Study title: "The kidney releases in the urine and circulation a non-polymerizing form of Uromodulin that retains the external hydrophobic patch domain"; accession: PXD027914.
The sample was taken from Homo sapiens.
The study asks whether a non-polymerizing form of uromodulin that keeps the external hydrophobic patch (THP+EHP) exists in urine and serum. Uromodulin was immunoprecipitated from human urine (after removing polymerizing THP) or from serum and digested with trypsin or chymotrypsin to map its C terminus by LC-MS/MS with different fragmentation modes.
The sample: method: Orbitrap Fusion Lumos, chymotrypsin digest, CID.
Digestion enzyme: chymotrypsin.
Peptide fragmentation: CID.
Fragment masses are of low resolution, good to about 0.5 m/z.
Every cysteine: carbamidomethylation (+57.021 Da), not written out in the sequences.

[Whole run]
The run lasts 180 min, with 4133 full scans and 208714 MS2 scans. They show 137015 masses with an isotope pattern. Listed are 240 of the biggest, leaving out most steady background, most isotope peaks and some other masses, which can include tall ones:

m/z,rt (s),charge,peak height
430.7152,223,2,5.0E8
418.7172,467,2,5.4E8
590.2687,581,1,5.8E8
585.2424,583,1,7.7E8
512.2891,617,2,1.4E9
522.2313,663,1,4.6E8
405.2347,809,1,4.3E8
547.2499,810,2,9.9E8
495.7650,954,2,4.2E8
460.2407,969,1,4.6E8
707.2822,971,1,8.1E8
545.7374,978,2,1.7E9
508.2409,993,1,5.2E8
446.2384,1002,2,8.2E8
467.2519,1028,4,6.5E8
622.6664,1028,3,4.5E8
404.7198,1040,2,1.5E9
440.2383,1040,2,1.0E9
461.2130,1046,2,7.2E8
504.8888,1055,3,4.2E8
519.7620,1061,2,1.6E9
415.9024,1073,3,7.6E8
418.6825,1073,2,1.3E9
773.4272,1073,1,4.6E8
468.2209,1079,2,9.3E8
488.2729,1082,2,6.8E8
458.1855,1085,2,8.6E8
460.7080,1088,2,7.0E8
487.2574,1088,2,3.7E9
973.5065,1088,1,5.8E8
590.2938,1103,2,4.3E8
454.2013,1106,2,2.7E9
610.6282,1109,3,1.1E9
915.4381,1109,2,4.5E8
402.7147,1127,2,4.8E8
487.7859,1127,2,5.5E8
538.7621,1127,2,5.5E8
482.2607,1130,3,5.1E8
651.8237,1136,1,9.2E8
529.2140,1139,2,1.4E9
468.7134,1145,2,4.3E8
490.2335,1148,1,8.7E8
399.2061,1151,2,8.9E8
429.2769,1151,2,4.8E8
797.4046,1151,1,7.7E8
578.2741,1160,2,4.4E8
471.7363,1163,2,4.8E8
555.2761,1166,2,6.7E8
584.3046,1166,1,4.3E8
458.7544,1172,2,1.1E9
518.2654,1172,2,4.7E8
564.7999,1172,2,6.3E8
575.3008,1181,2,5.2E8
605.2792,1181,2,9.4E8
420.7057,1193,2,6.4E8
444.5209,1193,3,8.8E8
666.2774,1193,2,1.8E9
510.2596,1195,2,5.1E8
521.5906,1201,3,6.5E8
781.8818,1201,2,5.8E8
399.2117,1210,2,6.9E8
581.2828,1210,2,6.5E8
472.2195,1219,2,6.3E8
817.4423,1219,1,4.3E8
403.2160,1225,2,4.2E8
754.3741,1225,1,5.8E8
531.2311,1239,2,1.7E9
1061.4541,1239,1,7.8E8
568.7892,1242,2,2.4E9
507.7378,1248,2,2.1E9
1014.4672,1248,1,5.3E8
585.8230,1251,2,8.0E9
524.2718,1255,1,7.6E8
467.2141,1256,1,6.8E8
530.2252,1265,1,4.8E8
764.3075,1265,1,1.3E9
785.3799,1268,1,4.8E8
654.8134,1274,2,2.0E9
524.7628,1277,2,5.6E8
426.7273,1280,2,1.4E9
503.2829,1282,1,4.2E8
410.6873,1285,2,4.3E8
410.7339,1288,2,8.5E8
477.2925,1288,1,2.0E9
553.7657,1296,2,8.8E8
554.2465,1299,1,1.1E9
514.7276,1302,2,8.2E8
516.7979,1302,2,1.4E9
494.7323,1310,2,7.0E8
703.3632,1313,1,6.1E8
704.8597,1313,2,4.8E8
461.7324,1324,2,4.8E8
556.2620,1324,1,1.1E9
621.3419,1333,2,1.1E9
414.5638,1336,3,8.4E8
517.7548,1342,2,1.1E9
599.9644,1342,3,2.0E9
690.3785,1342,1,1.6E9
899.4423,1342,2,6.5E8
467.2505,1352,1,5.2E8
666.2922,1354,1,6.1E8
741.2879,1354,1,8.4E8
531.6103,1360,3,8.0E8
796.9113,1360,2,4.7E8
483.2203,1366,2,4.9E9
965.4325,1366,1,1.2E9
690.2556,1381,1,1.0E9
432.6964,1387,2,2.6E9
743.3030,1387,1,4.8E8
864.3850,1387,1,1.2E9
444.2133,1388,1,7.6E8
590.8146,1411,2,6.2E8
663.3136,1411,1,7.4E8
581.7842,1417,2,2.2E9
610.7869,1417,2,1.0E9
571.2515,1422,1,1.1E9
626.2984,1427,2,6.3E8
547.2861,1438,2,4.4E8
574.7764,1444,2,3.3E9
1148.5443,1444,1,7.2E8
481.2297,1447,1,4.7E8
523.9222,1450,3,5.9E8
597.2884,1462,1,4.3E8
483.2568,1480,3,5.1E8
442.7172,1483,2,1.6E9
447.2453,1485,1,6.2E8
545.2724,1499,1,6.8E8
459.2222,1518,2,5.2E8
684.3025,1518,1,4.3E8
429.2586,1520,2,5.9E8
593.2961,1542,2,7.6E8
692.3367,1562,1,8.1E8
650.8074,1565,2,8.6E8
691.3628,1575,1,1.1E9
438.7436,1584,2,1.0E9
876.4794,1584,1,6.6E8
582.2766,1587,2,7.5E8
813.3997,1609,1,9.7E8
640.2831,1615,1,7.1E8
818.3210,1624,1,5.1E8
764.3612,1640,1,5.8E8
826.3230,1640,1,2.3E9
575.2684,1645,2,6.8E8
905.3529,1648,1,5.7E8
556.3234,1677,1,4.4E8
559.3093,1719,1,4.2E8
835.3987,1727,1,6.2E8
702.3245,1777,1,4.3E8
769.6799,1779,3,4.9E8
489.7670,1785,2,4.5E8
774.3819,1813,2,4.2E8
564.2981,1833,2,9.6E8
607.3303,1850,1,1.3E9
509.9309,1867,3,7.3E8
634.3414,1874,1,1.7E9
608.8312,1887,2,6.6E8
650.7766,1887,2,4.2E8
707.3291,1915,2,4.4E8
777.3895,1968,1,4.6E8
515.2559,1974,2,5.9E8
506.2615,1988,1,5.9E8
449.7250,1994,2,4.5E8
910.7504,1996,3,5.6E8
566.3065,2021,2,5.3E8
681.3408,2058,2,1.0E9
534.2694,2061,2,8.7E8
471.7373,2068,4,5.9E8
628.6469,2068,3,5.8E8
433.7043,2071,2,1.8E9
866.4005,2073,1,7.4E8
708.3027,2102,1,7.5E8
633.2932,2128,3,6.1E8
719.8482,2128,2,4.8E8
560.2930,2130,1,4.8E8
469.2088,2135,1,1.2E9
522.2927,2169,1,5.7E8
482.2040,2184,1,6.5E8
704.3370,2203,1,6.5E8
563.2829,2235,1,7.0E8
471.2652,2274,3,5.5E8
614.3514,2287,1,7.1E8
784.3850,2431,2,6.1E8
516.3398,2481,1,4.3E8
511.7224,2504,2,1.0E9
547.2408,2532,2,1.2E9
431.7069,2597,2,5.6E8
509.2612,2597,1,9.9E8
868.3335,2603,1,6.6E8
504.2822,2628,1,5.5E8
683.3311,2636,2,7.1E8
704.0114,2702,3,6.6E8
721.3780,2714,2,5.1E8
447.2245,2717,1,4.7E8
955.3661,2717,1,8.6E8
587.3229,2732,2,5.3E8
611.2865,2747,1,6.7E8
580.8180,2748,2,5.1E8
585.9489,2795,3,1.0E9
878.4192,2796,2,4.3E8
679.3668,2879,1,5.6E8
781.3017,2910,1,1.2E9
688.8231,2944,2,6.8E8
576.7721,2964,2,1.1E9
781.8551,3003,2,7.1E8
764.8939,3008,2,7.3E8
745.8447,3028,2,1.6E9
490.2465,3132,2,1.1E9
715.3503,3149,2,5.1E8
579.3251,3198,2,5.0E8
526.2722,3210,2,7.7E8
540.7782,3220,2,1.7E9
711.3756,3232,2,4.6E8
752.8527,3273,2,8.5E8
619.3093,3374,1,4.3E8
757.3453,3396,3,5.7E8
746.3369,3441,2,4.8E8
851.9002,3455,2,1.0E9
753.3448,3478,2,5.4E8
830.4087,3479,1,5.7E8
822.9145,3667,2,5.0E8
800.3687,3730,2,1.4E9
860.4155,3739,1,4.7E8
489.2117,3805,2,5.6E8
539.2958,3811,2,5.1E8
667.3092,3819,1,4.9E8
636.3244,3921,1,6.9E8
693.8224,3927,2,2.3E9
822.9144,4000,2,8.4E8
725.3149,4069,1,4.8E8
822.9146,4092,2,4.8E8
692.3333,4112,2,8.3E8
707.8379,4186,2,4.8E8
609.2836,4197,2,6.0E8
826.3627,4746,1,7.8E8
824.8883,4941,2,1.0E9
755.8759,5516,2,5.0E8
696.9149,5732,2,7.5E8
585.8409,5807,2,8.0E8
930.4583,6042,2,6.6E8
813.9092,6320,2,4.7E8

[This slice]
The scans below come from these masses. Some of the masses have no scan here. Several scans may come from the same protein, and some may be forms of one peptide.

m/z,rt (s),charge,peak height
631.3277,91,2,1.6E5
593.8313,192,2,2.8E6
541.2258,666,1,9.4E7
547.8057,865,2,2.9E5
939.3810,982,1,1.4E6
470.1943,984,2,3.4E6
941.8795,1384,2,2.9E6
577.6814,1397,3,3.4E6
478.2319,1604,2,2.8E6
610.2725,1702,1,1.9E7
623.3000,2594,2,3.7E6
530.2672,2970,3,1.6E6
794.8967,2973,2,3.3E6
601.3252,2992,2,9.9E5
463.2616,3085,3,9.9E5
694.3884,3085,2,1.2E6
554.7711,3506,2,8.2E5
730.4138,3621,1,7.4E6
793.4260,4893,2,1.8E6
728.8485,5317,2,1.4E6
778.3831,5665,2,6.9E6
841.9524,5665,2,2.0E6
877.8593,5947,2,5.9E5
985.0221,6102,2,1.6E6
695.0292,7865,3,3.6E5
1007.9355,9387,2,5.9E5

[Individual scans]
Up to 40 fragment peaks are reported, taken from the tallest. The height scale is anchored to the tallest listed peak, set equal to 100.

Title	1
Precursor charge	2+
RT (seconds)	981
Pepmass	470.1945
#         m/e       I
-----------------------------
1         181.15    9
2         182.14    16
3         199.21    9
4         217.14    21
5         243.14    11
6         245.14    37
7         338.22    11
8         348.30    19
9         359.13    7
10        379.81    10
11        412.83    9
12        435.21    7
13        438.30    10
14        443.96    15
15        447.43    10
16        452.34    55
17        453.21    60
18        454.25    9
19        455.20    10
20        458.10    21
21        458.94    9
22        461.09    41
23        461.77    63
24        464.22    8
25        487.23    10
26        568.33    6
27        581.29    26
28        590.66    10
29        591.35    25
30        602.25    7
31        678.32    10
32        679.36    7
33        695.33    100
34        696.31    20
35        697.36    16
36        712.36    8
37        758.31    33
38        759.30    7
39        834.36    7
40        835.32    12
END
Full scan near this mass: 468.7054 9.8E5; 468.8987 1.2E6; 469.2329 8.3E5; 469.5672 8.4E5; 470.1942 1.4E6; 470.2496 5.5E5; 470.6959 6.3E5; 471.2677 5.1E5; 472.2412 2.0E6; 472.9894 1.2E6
Best candidate: DENQDRY
Est. probability: 0.99
Other possibilities: nothing close
Source protein: Cytosolic non-specific dipeptidase (CNDP2, Q96KP4)
Matched peaks:
  695.33 y5
  453.21 y3
  461.09 precursor-H2O++
  245.14 b2
  758.31 b6
  581.29 y4
  217.14 a2
  696.31 y5 13C
  348.30 y5++
  182.14 y1
  338.22 y2
  487.23 b4
  379.81 b6++
  678.32 y5-NH3
  454.25 y3 13C
  412.83 y6++
  359.13 b3
  759.30 b6 13C
  602.25 b5
  435.21 y3-H2O

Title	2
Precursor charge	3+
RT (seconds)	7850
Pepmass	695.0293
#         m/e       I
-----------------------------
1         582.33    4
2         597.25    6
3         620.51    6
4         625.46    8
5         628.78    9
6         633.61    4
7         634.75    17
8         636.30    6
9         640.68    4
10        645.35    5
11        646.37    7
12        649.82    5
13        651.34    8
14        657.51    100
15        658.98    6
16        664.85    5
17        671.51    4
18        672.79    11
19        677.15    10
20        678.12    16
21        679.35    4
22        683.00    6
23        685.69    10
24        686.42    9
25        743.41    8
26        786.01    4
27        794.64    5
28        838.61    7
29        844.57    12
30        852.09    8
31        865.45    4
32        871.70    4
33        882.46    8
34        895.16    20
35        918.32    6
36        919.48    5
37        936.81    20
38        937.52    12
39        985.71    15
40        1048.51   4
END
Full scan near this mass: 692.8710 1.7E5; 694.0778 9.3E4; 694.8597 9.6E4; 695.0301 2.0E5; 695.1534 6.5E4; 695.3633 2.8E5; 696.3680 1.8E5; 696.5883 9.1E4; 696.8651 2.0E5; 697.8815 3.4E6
Best candidate: IPGINEAVAAVTEEEHKLY
Est. probability: 0.90
Other possibilities: nothing close
Source protein: Cytosolic non-specific dipeptidase (CNDP2, Q96KP4)
Matched peaks:
  657.51 y18+++
  895.16 b17++
  936.81 y17++ or b10
  634.75 b18+++
  985.71 y18++
  852.09 y15++
  645.35 y11++
  1048.51 y8
  865.45 b9

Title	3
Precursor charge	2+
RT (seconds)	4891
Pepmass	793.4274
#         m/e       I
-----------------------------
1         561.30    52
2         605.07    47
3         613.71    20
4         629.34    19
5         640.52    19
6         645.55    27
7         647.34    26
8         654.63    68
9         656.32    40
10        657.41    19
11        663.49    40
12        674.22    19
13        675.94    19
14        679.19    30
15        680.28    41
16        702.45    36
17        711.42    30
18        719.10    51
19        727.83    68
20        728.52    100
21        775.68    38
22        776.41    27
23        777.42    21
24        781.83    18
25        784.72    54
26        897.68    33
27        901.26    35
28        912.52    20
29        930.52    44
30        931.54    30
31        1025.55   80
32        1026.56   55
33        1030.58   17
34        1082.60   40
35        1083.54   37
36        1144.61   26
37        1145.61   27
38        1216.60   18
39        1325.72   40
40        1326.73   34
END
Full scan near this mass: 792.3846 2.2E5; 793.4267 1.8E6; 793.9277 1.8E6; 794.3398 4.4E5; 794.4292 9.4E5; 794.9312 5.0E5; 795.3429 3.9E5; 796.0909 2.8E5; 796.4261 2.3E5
Best candidate: EVAAADVKQLGGSVEL
Est. probability: 0.99
Other possibilities: nothing close
Source protein: Cytosolic non-specific dipeptidase (CNDP2, Q96KP4)
Matched peaks:
  1025.55 b10
  1026.56 b10 13C
  784.72 precursor-H2O++
  561.30 y6
  930.52 y9
  1082.60 b11
  663.49 b14++
  1325.72 b14
  656.32 b7
  1326.73 b14 13C
  931.54 y9 13C
  1144.61 y11
  912.52 b9
  674.22 y7
  657.41 b7 13C

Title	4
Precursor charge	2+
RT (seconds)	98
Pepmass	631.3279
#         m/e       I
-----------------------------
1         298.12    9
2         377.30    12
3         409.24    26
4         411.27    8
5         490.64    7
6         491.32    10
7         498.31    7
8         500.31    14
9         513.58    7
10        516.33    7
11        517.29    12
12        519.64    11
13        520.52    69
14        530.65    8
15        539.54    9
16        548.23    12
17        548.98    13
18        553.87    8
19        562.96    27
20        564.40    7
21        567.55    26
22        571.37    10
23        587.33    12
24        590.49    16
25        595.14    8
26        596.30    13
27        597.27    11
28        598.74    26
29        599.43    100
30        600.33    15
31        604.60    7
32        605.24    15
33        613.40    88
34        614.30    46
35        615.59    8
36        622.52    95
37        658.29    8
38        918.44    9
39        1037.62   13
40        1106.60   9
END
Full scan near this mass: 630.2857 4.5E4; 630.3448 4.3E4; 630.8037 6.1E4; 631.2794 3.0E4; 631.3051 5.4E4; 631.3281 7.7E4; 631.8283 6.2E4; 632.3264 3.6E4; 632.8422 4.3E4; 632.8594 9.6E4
Best candidate: no peptide assigned

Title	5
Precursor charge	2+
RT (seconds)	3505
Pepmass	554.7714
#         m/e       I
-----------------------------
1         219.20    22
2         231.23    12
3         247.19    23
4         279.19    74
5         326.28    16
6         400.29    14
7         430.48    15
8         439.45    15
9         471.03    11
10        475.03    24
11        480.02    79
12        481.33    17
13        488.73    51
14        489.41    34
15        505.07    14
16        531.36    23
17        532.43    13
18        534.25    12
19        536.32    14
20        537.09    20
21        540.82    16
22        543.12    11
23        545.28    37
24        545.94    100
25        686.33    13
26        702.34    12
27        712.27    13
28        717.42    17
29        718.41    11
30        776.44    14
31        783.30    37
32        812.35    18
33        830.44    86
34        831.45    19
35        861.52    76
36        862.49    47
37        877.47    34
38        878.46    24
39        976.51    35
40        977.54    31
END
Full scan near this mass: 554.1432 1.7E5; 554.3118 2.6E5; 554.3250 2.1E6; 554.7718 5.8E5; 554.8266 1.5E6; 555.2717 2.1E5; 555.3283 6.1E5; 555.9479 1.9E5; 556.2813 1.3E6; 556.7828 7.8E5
Best candidate: IIVACEGSPY
Est. probability: 0.90
Other possibilities: nothing close
Source protein: Ribonuclease pancreatic (RNASE1, P07998)
Matched peaks:
  545.94 precursor-H2O++
  830.44 b8
  279.19 y2
  783.30 y7
  831.45 b8 13C
  812.35 b8-H2O
  326.28 b3
  686.33 b6
  712.27 y6
  534.25 y5-H2O

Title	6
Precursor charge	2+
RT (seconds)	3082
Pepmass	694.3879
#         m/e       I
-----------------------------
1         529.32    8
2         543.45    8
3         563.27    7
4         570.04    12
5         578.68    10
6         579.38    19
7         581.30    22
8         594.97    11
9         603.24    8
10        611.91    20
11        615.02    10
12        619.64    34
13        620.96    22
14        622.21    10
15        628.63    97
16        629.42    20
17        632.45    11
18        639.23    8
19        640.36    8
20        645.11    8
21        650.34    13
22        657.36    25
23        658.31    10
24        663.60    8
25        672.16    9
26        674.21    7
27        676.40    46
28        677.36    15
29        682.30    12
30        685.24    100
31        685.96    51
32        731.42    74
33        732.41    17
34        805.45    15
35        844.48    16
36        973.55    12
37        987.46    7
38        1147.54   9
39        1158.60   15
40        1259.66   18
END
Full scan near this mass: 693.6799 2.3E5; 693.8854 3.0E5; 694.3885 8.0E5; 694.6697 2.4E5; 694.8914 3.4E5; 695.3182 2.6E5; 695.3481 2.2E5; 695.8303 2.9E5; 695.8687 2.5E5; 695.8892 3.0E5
Best candidate: KTGQEIPVNVRF
Est. probability: 0.99
Other possibilities: nothing close
Source protein: Cytosolic non-specific dipeptidase (CNDP2, Q96KP4)
Matched peaks:
  685.24 precursor-H2O++
  731.42 y6
  657.36 b6
  611.91 b11++
  1259.66 y11
  732.41 y6 13C
  844.48 y7
  1158.60 y10
  973.55 y8
  658.31 b6 13C

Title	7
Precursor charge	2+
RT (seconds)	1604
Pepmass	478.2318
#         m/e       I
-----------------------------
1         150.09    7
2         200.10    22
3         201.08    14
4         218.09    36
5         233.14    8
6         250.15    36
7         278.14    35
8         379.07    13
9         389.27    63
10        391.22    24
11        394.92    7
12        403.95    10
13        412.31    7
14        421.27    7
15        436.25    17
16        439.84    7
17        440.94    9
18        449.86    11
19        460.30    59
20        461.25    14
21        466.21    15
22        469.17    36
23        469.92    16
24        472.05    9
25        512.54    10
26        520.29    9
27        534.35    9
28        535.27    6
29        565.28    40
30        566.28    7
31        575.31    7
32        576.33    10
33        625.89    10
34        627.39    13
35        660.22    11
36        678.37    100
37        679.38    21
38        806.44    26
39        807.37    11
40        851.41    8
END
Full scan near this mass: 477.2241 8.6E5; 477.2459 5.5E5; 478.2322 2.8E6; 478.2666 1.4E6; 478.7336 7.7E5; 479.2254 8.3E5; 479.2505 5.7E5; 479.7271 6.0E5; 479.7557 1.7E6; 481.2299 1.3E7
Best candidate: NYIEGTKM
Est. probability: 0.99
Other possibilities: nothing close
Source protein: Cytosolic non-specific dipeptidase (CNDP2, Q96KP4)
Matched peaks:
  678.37 y6
  565.28 y5
  469.17 precursor-H2O++
  250.15 a2
  278.14 y2 or b2
  806.44 b7
  391.22 b3
  679.38 y6 13C
  436.25 y4
  807.37 b7 13C
  403.95 b7++
  520.29 b4
  566.28 y5 13C
  421.27 y7++
  150.09 y1
  412.31 y7-H2O++

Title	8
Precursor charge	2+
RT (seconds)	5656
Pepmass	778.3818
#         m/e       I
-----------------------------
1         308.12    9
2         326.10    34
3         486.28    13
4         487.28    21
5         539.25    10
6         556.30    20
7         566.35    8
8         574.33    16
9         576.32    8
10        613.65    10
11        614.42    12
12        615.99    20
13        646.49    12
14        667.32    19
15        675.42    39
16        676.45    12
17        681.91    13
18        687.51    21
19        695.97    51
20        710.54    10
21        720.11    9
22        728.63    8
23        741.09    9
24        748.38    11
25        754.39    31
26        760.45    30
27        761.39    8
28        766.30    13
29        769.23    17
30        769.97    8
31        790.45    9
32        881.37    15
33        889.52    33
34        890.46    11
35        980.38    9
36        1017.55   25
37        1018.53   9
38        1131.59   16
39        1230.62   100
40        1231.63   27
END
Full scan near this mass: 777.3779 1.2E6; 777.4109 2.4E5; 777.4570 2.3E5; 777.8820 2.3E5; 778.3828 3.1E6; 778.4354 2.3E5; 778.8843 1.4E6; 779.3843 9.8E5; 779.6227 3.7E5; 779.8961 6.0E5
Best candidate: VHEPLVDVQNVCF
Est. probability: 0.99
Other possibilities: nothing close
Source protein: Ribonuclease pancreatic (RNASE1, P07998)
Matched peaks:
  1230.62 b11
  695.97 b12++
  675.42 b6
  326.10 y2
  889.52 b8
  1231.63 b11 13C
  1017.55 b9
  615.99 b11++
  667.32 y5
  769.23 precursor-H2O++
  1131.59 b10
  881.37 y7
  766.30 y6
  676.45 b6 13C
  890.46 b8 13C
  748.38 y6-H2O
  539.25 y4
  308.12 y2-H2O
  980.38 y8
  790.45 b7
  1018.53 b9 13C
  566.35 b10++
  576.32 b5
  728.63 y12++

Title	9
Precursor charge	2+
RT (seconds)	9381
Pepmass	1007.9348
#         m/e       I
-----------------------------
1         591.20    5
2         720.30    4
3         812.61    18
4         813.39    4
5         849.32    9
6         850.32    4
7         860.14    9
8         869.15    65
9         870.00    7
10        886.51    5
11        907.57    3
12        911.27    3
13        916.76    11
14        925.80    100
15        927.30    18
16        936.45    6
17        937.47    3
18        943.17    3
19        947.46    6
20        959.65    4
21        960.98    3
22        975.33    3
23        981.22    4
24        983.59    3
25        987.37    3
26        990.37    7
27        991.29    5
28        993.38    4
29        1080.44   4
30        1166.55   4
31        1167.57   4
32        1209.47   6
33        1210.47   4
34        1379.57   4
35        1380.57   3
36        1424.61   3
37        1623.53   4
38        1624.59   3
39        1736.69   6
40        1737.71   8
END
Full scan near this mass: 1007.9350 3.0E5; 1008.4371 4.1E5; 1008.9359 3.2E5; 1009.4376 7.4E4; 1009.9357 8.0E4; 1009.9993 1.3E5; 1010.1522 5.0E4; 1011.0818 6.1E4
Best candidate: CLEGMEESGSEGLDELIF
Est. probability: 0.90
Other possibilities: nothing close
Source protein: Cytosolic non-specific dipeptidase (CNDP2, Q96KP4)
Matched peaks:
  849.32 b7
  1736.69 b16
  936.45 b8
  1209.47 b11
  591.20 b5
  1166.55 y11
  720.30 b6
  1379.57 b13
  1210.47 b11 13C
  993.38 b9
  850.32 b7 13C
  1080.44 b10
  1167.57 y11 13C
  1623.53 b15
  1380.57 b13 13C
  1624.59 b15 13C
  975.33 b9-H2O
  937.47 b8 13C
  1424.61 y13

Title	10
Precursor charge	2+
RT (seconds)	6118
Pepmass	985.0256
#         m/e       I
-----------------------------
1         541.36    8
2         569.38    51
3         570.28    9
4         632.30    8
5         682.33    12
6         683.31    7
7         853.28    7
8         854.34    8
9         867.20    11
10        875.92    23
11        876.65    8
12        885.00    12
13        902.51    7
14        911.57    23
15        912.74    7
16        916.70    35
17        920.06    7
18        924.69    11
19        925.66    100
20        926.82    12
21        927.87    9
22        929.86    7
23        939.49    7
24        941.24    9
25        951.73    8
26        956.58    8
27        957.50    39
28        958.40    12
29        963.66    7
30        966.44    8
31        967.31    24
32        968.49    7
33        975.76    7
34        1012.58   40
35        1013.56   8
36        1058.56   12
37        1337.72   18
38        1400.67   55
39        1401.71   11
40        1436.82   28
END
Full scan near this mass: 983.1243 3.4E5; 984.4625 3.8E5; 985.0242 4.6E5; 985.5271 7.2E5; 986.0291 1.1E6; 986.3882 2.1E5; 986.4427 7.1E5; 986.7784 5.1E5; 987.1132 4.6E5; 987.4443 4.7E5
Best candidate: SIRLVPNMTPEVVGEQVT
Est. probability: 0.99
Other possibilities: nothing close
Source protein: Cytosolic non-specific dipeptidase (CNDP2, Q96KP4)
Matched peaks:
  925.66 b17++
  1400.67 y13
  569.38 b5
  1012.58 b9
  957.50 y9
  916.70 b17-H2O++
  1436.82 b13
  911.57 b8
  875.92 b16++ or y16-H2O++
  1337.72 b12
  958.40 y9 13C
  885.00 y16++
  1058.56 y10
  1401.71 y13 13C
  570.28 b5 13C
  632.30 y6
  1013.56 b9 13C
  541.36 a5
  912.74 b8 13C
  939.49 y9-H2O

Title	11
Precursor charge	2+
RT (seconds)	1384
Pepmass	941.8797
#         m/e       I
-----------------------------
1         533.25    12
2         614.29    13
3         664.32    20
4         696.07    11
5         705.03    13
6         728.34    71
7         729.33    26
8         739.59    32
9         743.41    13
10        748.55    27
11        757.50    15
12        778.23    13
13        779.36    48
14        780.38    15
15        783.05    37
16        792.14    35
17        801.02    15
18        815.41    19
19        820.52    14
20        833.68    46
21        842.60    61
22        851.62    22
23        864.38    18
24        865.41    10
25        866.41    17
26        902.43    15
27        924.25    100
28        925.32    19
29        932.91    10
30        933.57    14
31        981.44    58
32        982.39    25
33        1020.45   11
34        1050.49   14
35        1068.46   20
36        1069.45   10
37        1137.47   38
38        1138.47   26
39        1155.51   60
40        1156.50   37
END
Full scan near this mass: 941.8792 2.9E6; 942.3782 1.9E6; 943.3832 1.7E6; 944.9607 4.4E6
Best candidate: (-17.03)-QRQHMDSDSSPSSSSTY
Est. probability: 0.99
Other possibilities: nothing close
Source protein: Ribonuclease pancreatic (RNASE1, P07998)
Matched peaks:
  728.34 y7
  1155.51 b10
  981.44 b8
  779.36 b6
  1137.47 b10-H2O
  1156.50 b10 13C
  729.33 y7 13C
  982.39 b8 13C
  664.32 b5
  1068.46 b9
  815.41 y8
  866.41 b7
  757.50 b14++
  780.38 b6 13C
  902.43 y9
  801.02 b15++
  1050.49 b9-H2O
  614.29 y6-NH3
  533.25 b4
  932.91 precursor-H2O++
  1069.45 b9 13C

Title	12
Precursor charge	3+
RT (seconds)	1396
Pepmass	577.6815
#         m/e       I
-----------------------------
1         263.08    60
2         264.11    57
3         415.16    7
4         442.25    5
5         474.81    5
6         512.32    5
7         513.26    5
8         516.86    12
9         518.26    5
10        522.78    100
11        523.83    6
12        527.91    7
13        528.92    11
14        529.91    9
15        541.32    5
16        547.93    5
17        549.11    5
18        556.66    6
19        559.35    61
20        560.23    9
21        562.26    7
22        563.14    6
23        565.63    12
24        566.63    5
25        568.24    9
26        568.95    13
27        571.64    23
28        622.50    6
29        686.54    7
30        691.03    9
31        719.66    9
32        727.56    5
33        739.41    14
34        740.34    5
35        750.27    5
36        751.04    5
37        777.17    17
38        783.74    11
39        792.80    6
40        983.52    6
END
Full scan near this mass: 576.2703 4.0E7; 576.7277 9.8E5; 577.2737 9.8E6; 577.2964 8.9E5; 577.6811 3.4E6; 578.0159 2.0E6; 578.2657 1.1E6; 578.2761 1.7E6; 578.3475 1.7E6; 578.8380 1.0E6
Best candidate: SGSGAKTVIPRKVVGKF
Est. probability: 0.99
Other possibilities: nothing close
Source protein: Cytosolic non-specific dipeptidase (CNDP2, Q96KP4)
Matched peaks:
  522.78 y9++ or b16+++
  783.74 b16++
  719.66 b15++
  691.03 b14++
  686.54 y12++
  527.91 b11++
  622.50 y11++

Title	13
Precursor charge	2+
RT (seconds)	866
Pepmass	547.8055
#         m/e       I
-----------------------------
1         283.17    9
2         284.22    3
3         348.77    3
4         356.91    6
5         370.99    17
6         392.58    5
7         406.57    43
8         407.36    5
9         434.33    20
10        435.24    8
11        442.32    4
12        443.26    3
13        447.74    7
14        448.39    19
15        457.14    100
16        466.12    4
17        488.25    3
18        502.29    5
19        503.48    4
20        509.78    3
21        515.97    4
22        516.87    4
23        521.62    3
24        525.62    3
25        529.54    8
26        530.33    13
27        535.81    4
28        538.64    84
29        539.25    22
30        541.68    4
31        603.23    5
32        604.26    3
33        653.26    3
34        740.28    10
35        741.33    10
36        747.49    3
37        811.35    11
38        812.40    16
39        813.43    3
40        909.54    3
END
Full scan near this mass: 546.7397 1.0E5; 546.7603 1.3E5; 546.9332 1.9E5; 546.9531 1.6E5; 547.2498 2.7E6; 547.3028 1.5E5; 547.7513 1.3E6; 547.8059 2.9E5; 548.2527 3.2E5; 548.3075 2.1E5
Best candidate: GKKKPCITY
Est. probability: 0.85
Other possibilities: nothing close
Source protein: Cytosolic non-specific dipeptidase (CNDP2, Q96KP4)
Matched peaks:
  457.14 b8++
  538.64 precursor-H2O++
  406.57 b7++
  812.40 b7
  283.17 y2
  442.32 b4
  909.54 y7
  653.26 y5
  813.43 b7 13C

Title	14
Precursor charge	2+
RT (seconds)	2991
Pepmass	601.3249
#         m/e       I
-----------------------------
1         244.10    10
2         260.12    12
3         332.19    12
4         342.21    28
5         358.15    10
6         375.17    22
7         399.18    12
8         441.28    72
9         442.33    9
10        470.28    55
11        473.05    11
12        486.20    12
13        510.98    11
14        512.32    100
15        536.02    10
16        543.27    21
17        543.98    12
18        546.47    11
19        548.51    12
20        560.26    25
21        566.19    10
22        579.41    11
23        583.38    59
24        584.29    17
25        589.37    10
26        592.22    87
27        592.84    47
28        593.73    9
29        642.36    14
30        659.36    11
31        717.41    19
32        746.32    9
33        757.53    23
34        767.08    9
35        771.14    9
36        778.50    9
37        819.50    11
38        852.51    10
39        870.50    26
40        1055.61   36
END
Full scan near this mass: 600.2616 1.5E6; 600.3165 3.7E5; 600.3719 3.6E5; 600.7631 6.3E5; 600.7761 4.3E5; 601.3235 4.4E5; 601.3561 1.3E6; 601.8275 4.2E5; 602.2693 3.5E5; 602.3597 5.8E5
Best candidate: GGSVELVDIGKQ
Est. probability: 0.99
Other possibilities: nothing close
Source protein: Cytosolic non-specific dipeptidase (CNDP2, Q96KP4)
Matched peaks:
  592.22 precursor-H2O++
  1055.61 b11
  870.50 b9
  560.26 y5
  757.53 b8
  543.27 b6
  642.36 b7
  332.19 y3
  659.36 y6
  852.51 b9-H2O

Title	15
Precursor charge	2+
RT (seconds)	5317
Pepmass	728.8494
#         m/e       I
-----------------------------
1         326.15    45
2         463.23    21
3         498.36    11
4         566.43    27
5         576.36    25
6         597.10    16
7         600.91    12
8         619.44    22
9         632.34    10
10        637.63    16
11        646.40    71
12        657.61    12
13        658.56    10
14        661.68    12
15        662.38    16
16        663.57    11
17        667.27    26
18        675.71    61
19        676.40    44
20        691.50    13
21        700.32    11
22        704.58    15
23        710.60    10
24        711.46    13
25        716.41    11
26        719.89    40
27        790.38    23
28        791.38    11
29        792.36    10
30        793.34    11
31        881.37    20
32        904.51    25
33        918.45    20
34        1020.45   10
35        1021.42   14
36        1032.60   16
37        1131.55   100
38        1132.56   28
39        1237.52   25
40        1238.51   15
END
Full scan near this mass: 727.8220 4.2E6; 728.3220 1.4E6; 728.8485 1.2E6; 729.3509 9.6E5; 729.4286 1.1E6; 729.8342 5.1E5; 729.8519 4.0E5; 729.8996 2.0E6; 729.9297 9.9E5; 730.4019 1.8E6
Relative to scan 8, the neutral mass is about 99.06 Da lighter. Recurring here: scan 8's y2, y5 and y7. Shifted by that mass: scan 8's b6 to 576.36 (b5 here), b8 to 790.38 (b7 here), b9 to 918.45 (b8 here), b10 to 1032.60 (b9 here), b11 to 1131.55 (b10 here).
Best candidate: HEPLVDVQNVCF
Est. probability: 0.99
Other possibilities: nothing close
Source protein: Ribonuclease pancreatic (RNASE1, P07998)
Matched peaks:
  1131.55 b10
  646.40 b11++
  326.15 y2
  719.89 precursor-H2O++
  1132.56 b10 13C
  566.43 b10++
  667.27 y5
  576.36 b5
  790.38 b7
  881.37 y7
  918.45 b8
  1032.60 b9
  791.38 b7 13C

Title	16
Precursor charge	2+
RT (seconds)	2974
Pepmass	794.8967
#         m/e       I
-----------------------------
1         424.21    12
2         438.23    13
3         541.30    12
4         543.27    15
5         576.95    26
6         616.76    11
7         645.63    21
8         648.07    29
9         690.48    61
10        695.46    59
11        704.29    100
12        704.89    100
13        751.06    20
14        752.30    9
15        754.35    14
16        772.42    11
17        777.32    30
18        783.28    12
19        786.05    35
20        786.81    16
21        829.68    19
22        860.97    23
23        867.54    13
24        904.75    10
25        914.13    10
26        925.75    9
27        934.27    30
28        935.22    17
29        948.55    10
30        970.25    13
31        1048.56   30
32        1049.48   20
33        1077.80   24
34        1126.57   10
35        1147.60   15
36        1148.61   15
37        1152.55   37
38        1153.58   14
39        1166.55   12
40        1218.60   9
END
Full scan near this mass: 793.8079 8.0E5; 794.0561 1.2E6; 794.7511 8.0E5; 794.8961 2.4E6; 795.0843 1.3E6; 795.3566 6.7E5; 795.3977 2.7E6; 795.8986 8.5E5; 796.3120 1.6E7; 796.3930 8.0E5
Best candidate: EAVAAVTEEEHKLY
Est. probability: 0.99
Other possibilities: nothing close
Source protein: Cytosolic non-specific dipeptidase (CNDP2, Q96KP4)
Matched peaks:
  704.29 b13++
  786.05 precursor-H2O++
  1048.56 y8
  645.63 y11++
  1049.48 y8 13C
  1148.61 b11-H2O
  543.27 y4-NH3
  1147.60 y9
  424.21 b5-H2O
  541.30 b6
  1166.55 b11
  1218.60 y10

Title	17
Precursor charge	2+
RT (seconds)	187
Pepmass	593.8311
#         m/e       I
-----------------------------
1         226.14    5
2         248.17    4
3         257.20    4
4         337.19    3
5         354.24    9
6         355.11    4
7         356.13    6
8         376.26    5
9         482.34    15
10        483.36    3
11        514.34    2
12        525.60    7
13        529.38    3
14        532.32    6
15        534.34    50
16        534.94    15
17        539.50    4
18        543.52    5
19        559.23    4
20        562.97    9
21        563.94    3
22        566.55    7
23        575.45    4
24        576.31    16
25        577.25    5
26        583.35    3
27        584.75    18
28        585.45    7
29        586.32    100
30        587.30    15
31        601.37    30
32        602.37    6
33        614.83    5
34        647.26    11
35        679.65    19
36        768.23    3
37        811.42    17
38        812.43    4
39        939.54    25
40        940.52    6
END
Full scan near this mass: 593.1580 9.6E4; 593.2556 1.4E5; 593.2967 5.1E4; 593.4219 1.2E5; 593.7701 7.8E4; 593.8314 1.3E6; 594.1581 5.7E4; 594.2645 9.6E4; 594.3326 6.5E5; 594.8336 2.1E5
Best candidate: GRLGSDPQKKT
Est. probability: 0.90
Other possibilities: nothing close
Source protein: Cytosolic non-specific dipeptidase (CNDP2, Q96KP4)
Matched peaks:
  586.32 b6
  534.34 b10++
  601.37 y5
  939.54 b9
  584.75 precursor-H2O++
  811.42 b8
  587.30 b6 13C
  602.37 y5 13C
  940.52 b9 13C
  376.26 y3
  248.17 y2
  812.43 b8 13C
  583.35 y5-H2O

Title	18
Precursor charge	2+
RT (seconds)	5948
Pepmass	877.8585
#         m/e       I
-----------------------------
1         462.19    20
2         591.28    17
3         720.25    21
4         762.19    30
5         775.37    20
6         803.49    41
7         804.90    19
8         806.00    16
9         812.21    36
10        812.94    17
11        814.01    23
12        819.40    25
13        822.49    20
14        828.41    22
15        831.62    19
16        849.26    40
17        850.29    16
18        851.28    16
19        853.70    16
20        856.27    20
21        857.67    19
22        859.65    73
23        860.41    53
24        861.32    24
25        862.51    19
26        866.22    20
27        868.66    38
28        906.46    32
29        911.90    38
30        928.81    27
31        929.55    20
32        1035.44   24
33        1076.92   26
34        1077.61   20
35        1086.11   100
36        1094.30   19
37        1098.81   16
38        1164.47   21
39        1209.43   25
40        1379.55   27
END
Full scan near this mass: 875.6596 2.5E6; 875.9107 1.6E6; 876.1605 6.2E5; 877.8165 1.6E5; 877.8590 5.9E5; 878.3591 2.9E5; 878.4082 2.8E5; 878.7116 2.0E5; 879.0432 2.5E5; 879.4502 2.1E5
Relative to scan 9, the neutral mass is about 260.15 Da lighter. Recurring here: that scan's b5, b6, b7, b11 and b13. Shifted by that mass: scan 9's y11 to 906.46 (y9 here), y13 to 1164.47 (y11 here).
Best candidate: CLEGMEESGSEGLDEL
Est. probability: 0.90
Other possibilities: nothing close
Source protein: Cytosolic non-specific dipeptidase (CNDP2, Q96KP4)
Matched peaks:
  849.26 b7
  868.66 precursor-H2O++
  906.46 y9
  762.19 y7
  1379.55 b13
  819.40 y8
  1209.43 b11
  1035.44 y10
  720.25 b6
  1164.47 y11
  591.28 b5
  850.29 b7 13C

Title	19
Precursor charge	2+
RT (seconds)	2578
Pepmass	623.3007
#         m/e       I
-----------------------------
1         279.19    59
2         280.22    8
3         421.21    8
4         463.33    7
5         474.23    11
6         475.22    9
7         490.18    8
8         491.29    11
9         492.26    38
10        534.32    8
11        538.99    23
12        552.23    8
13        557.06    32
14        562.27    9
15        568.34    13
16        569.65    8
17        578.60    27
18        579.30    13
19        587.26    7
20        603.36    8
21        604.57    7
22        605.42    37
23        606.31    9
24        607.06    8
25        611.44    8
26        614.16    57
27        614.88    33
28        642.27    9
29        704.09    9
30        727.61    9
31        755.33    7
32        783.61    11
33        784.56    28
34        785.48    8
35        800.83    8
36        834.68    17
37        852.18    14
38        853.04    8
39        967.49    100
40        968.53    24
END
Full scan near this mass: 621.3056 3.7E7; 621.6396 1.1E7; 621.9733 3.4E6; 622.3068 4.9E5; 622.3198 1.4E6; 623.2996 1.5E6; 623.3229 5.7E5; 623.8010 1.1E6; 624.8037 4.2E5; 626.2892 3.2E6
Against scan 5, this peptide measures about 137.06 Da heavier. Recurring here: scan 5's y2. Moved by the same mass: that scan's b3 to 463.33 (b4 here), b8 to 967.49 (b9 here).
Best candidate: HIIVACEGSPY
Est. probability: 0.65
Other possibilities: nothing close
Source protein: Ribonuclease pancreatic (RNASE1, P07998), if the peptide is right
Matched peaks:
  967.49 b9
  279.19 y2
  614.16 precursor-H2O++
  968.53 b9 13C
  534.32 b5
  552.23 y5
  463.33 b4

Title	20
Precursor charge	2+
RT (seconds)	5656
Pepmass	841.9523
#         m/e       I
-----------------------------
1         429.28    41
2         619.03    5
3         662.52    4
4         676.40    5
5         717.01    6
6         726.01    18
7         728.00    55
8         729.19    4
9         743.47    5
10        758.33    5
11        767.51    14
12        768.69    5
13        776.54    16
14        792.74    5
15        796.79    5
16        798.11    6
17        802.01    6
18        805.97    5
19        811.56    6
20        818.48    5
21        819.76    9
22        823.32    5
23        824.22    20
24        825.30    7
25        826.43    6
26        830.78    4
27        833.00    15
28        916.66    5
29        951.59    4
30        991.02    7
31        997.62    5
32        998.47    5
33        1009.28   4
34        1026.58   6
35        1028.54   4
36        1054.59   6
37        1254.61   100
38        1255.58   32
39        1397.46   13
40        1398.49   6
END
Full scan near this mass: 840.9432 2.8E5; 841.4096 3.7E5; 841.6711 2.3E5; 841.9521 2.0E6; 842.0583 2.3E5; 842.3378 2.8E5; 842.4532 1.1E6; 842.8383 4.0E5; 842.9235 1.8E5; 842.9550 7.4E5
Best candidate: VEPDLTREGGSIPVTL
Est. probability: 0.99
Other possibilities: nothing close
Source protein: Cytosolic non-specific dipeptidase (CNDP2, Q96KP4)
Matched peaks:
  1254.61 b12
  728.00 y14++
  429.28 y4
  1255.58 b12 13C
  726.01 b14++
  776.54 b15++
  833.00 precursor-H2O++
  767.51 b15-H2O++
  811.56 b7
  1026.58 a10
  1054.59 b10
  997.62 b9
  792.74 y15++
  743.47 y8
  1028.54 y10

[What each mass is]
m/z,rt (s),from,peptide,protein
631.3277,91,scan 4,no label,-
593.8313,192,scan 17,GRLGSDPQKKT,CNDP2
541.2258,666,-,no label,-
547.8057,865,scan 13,GKKKPCITY,CNDP2
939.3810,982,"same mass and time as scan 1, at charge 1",DENQDRY,CNDP2
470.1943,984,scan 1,DENQDRY,CNDP2
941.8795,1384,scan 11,(-17.03)-QRQHMDSDSSPSSSSTY,RNASE1
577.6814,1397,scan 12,SGSGAKTVIPRKVVGKF,CNDP2
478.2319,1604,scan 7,NYIEGTKM,CNDP2
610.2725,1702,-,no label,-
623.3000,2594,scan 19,HIIVACEGSPY (uncertain),"RNASE1, if the peptide is right"
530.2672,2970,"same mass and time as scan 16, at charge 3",EAVAAVTEEEHKLY,CNDP2
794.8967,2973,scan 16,EAVAAVTEEEHKLY,CNDP2
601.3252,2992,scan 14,GGSVELVDIGKQ,CNDP2
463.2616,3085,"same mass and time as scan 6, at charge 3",KTGQEIPVNVRF,CNDP2
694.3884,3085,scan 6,KTGQEIPVNVRF,CNDP2
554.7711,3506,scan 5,IIVACEGSPY,RNASE1
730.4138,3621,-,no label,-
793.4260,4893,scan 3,EVAAADVKQLGGSVEL,CNDP2
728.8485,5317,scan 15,HEPLVDVQNVCF,RNASE1
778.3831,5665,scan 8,VHEPLVDVQNVCF,RNASE1
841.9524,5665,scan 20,VEPDLTREGGSIPVTL,CNDP2
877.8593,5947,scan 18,CLEGMEESGSEGLDEL,CNDP2
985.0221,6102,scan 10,SIRLVPNMTPEVVGEQVT,CNDP2
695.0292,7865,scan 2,IPGINEAVAAVTEEEHKLY,CNDP2
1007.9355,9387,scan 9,CLEGMEESGSEGLDELIF,CNDP2

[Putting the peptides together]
- Scans 1, 2, 3, 6, 7, 9, 10, 12, 13, 14, 16, 17, 18 and 20: 14 peptides of Cytosolic non-specific dipeptidase (CNDP2, Q96KP4). These scans cover residues 12-18, 46-67, 83-93, 149-178, 200-208, 259-277, 324-358, 407-422 and 455-462 of its 475 residues.
- Scans 5, 8, 11 and 15: 4 peptides of Ribonuclease pancreatic (RNASE1, P07998). These scans cover residues 37-53, 75-87 and 134-143 of its 156 residues. Scan 19 may belong here too.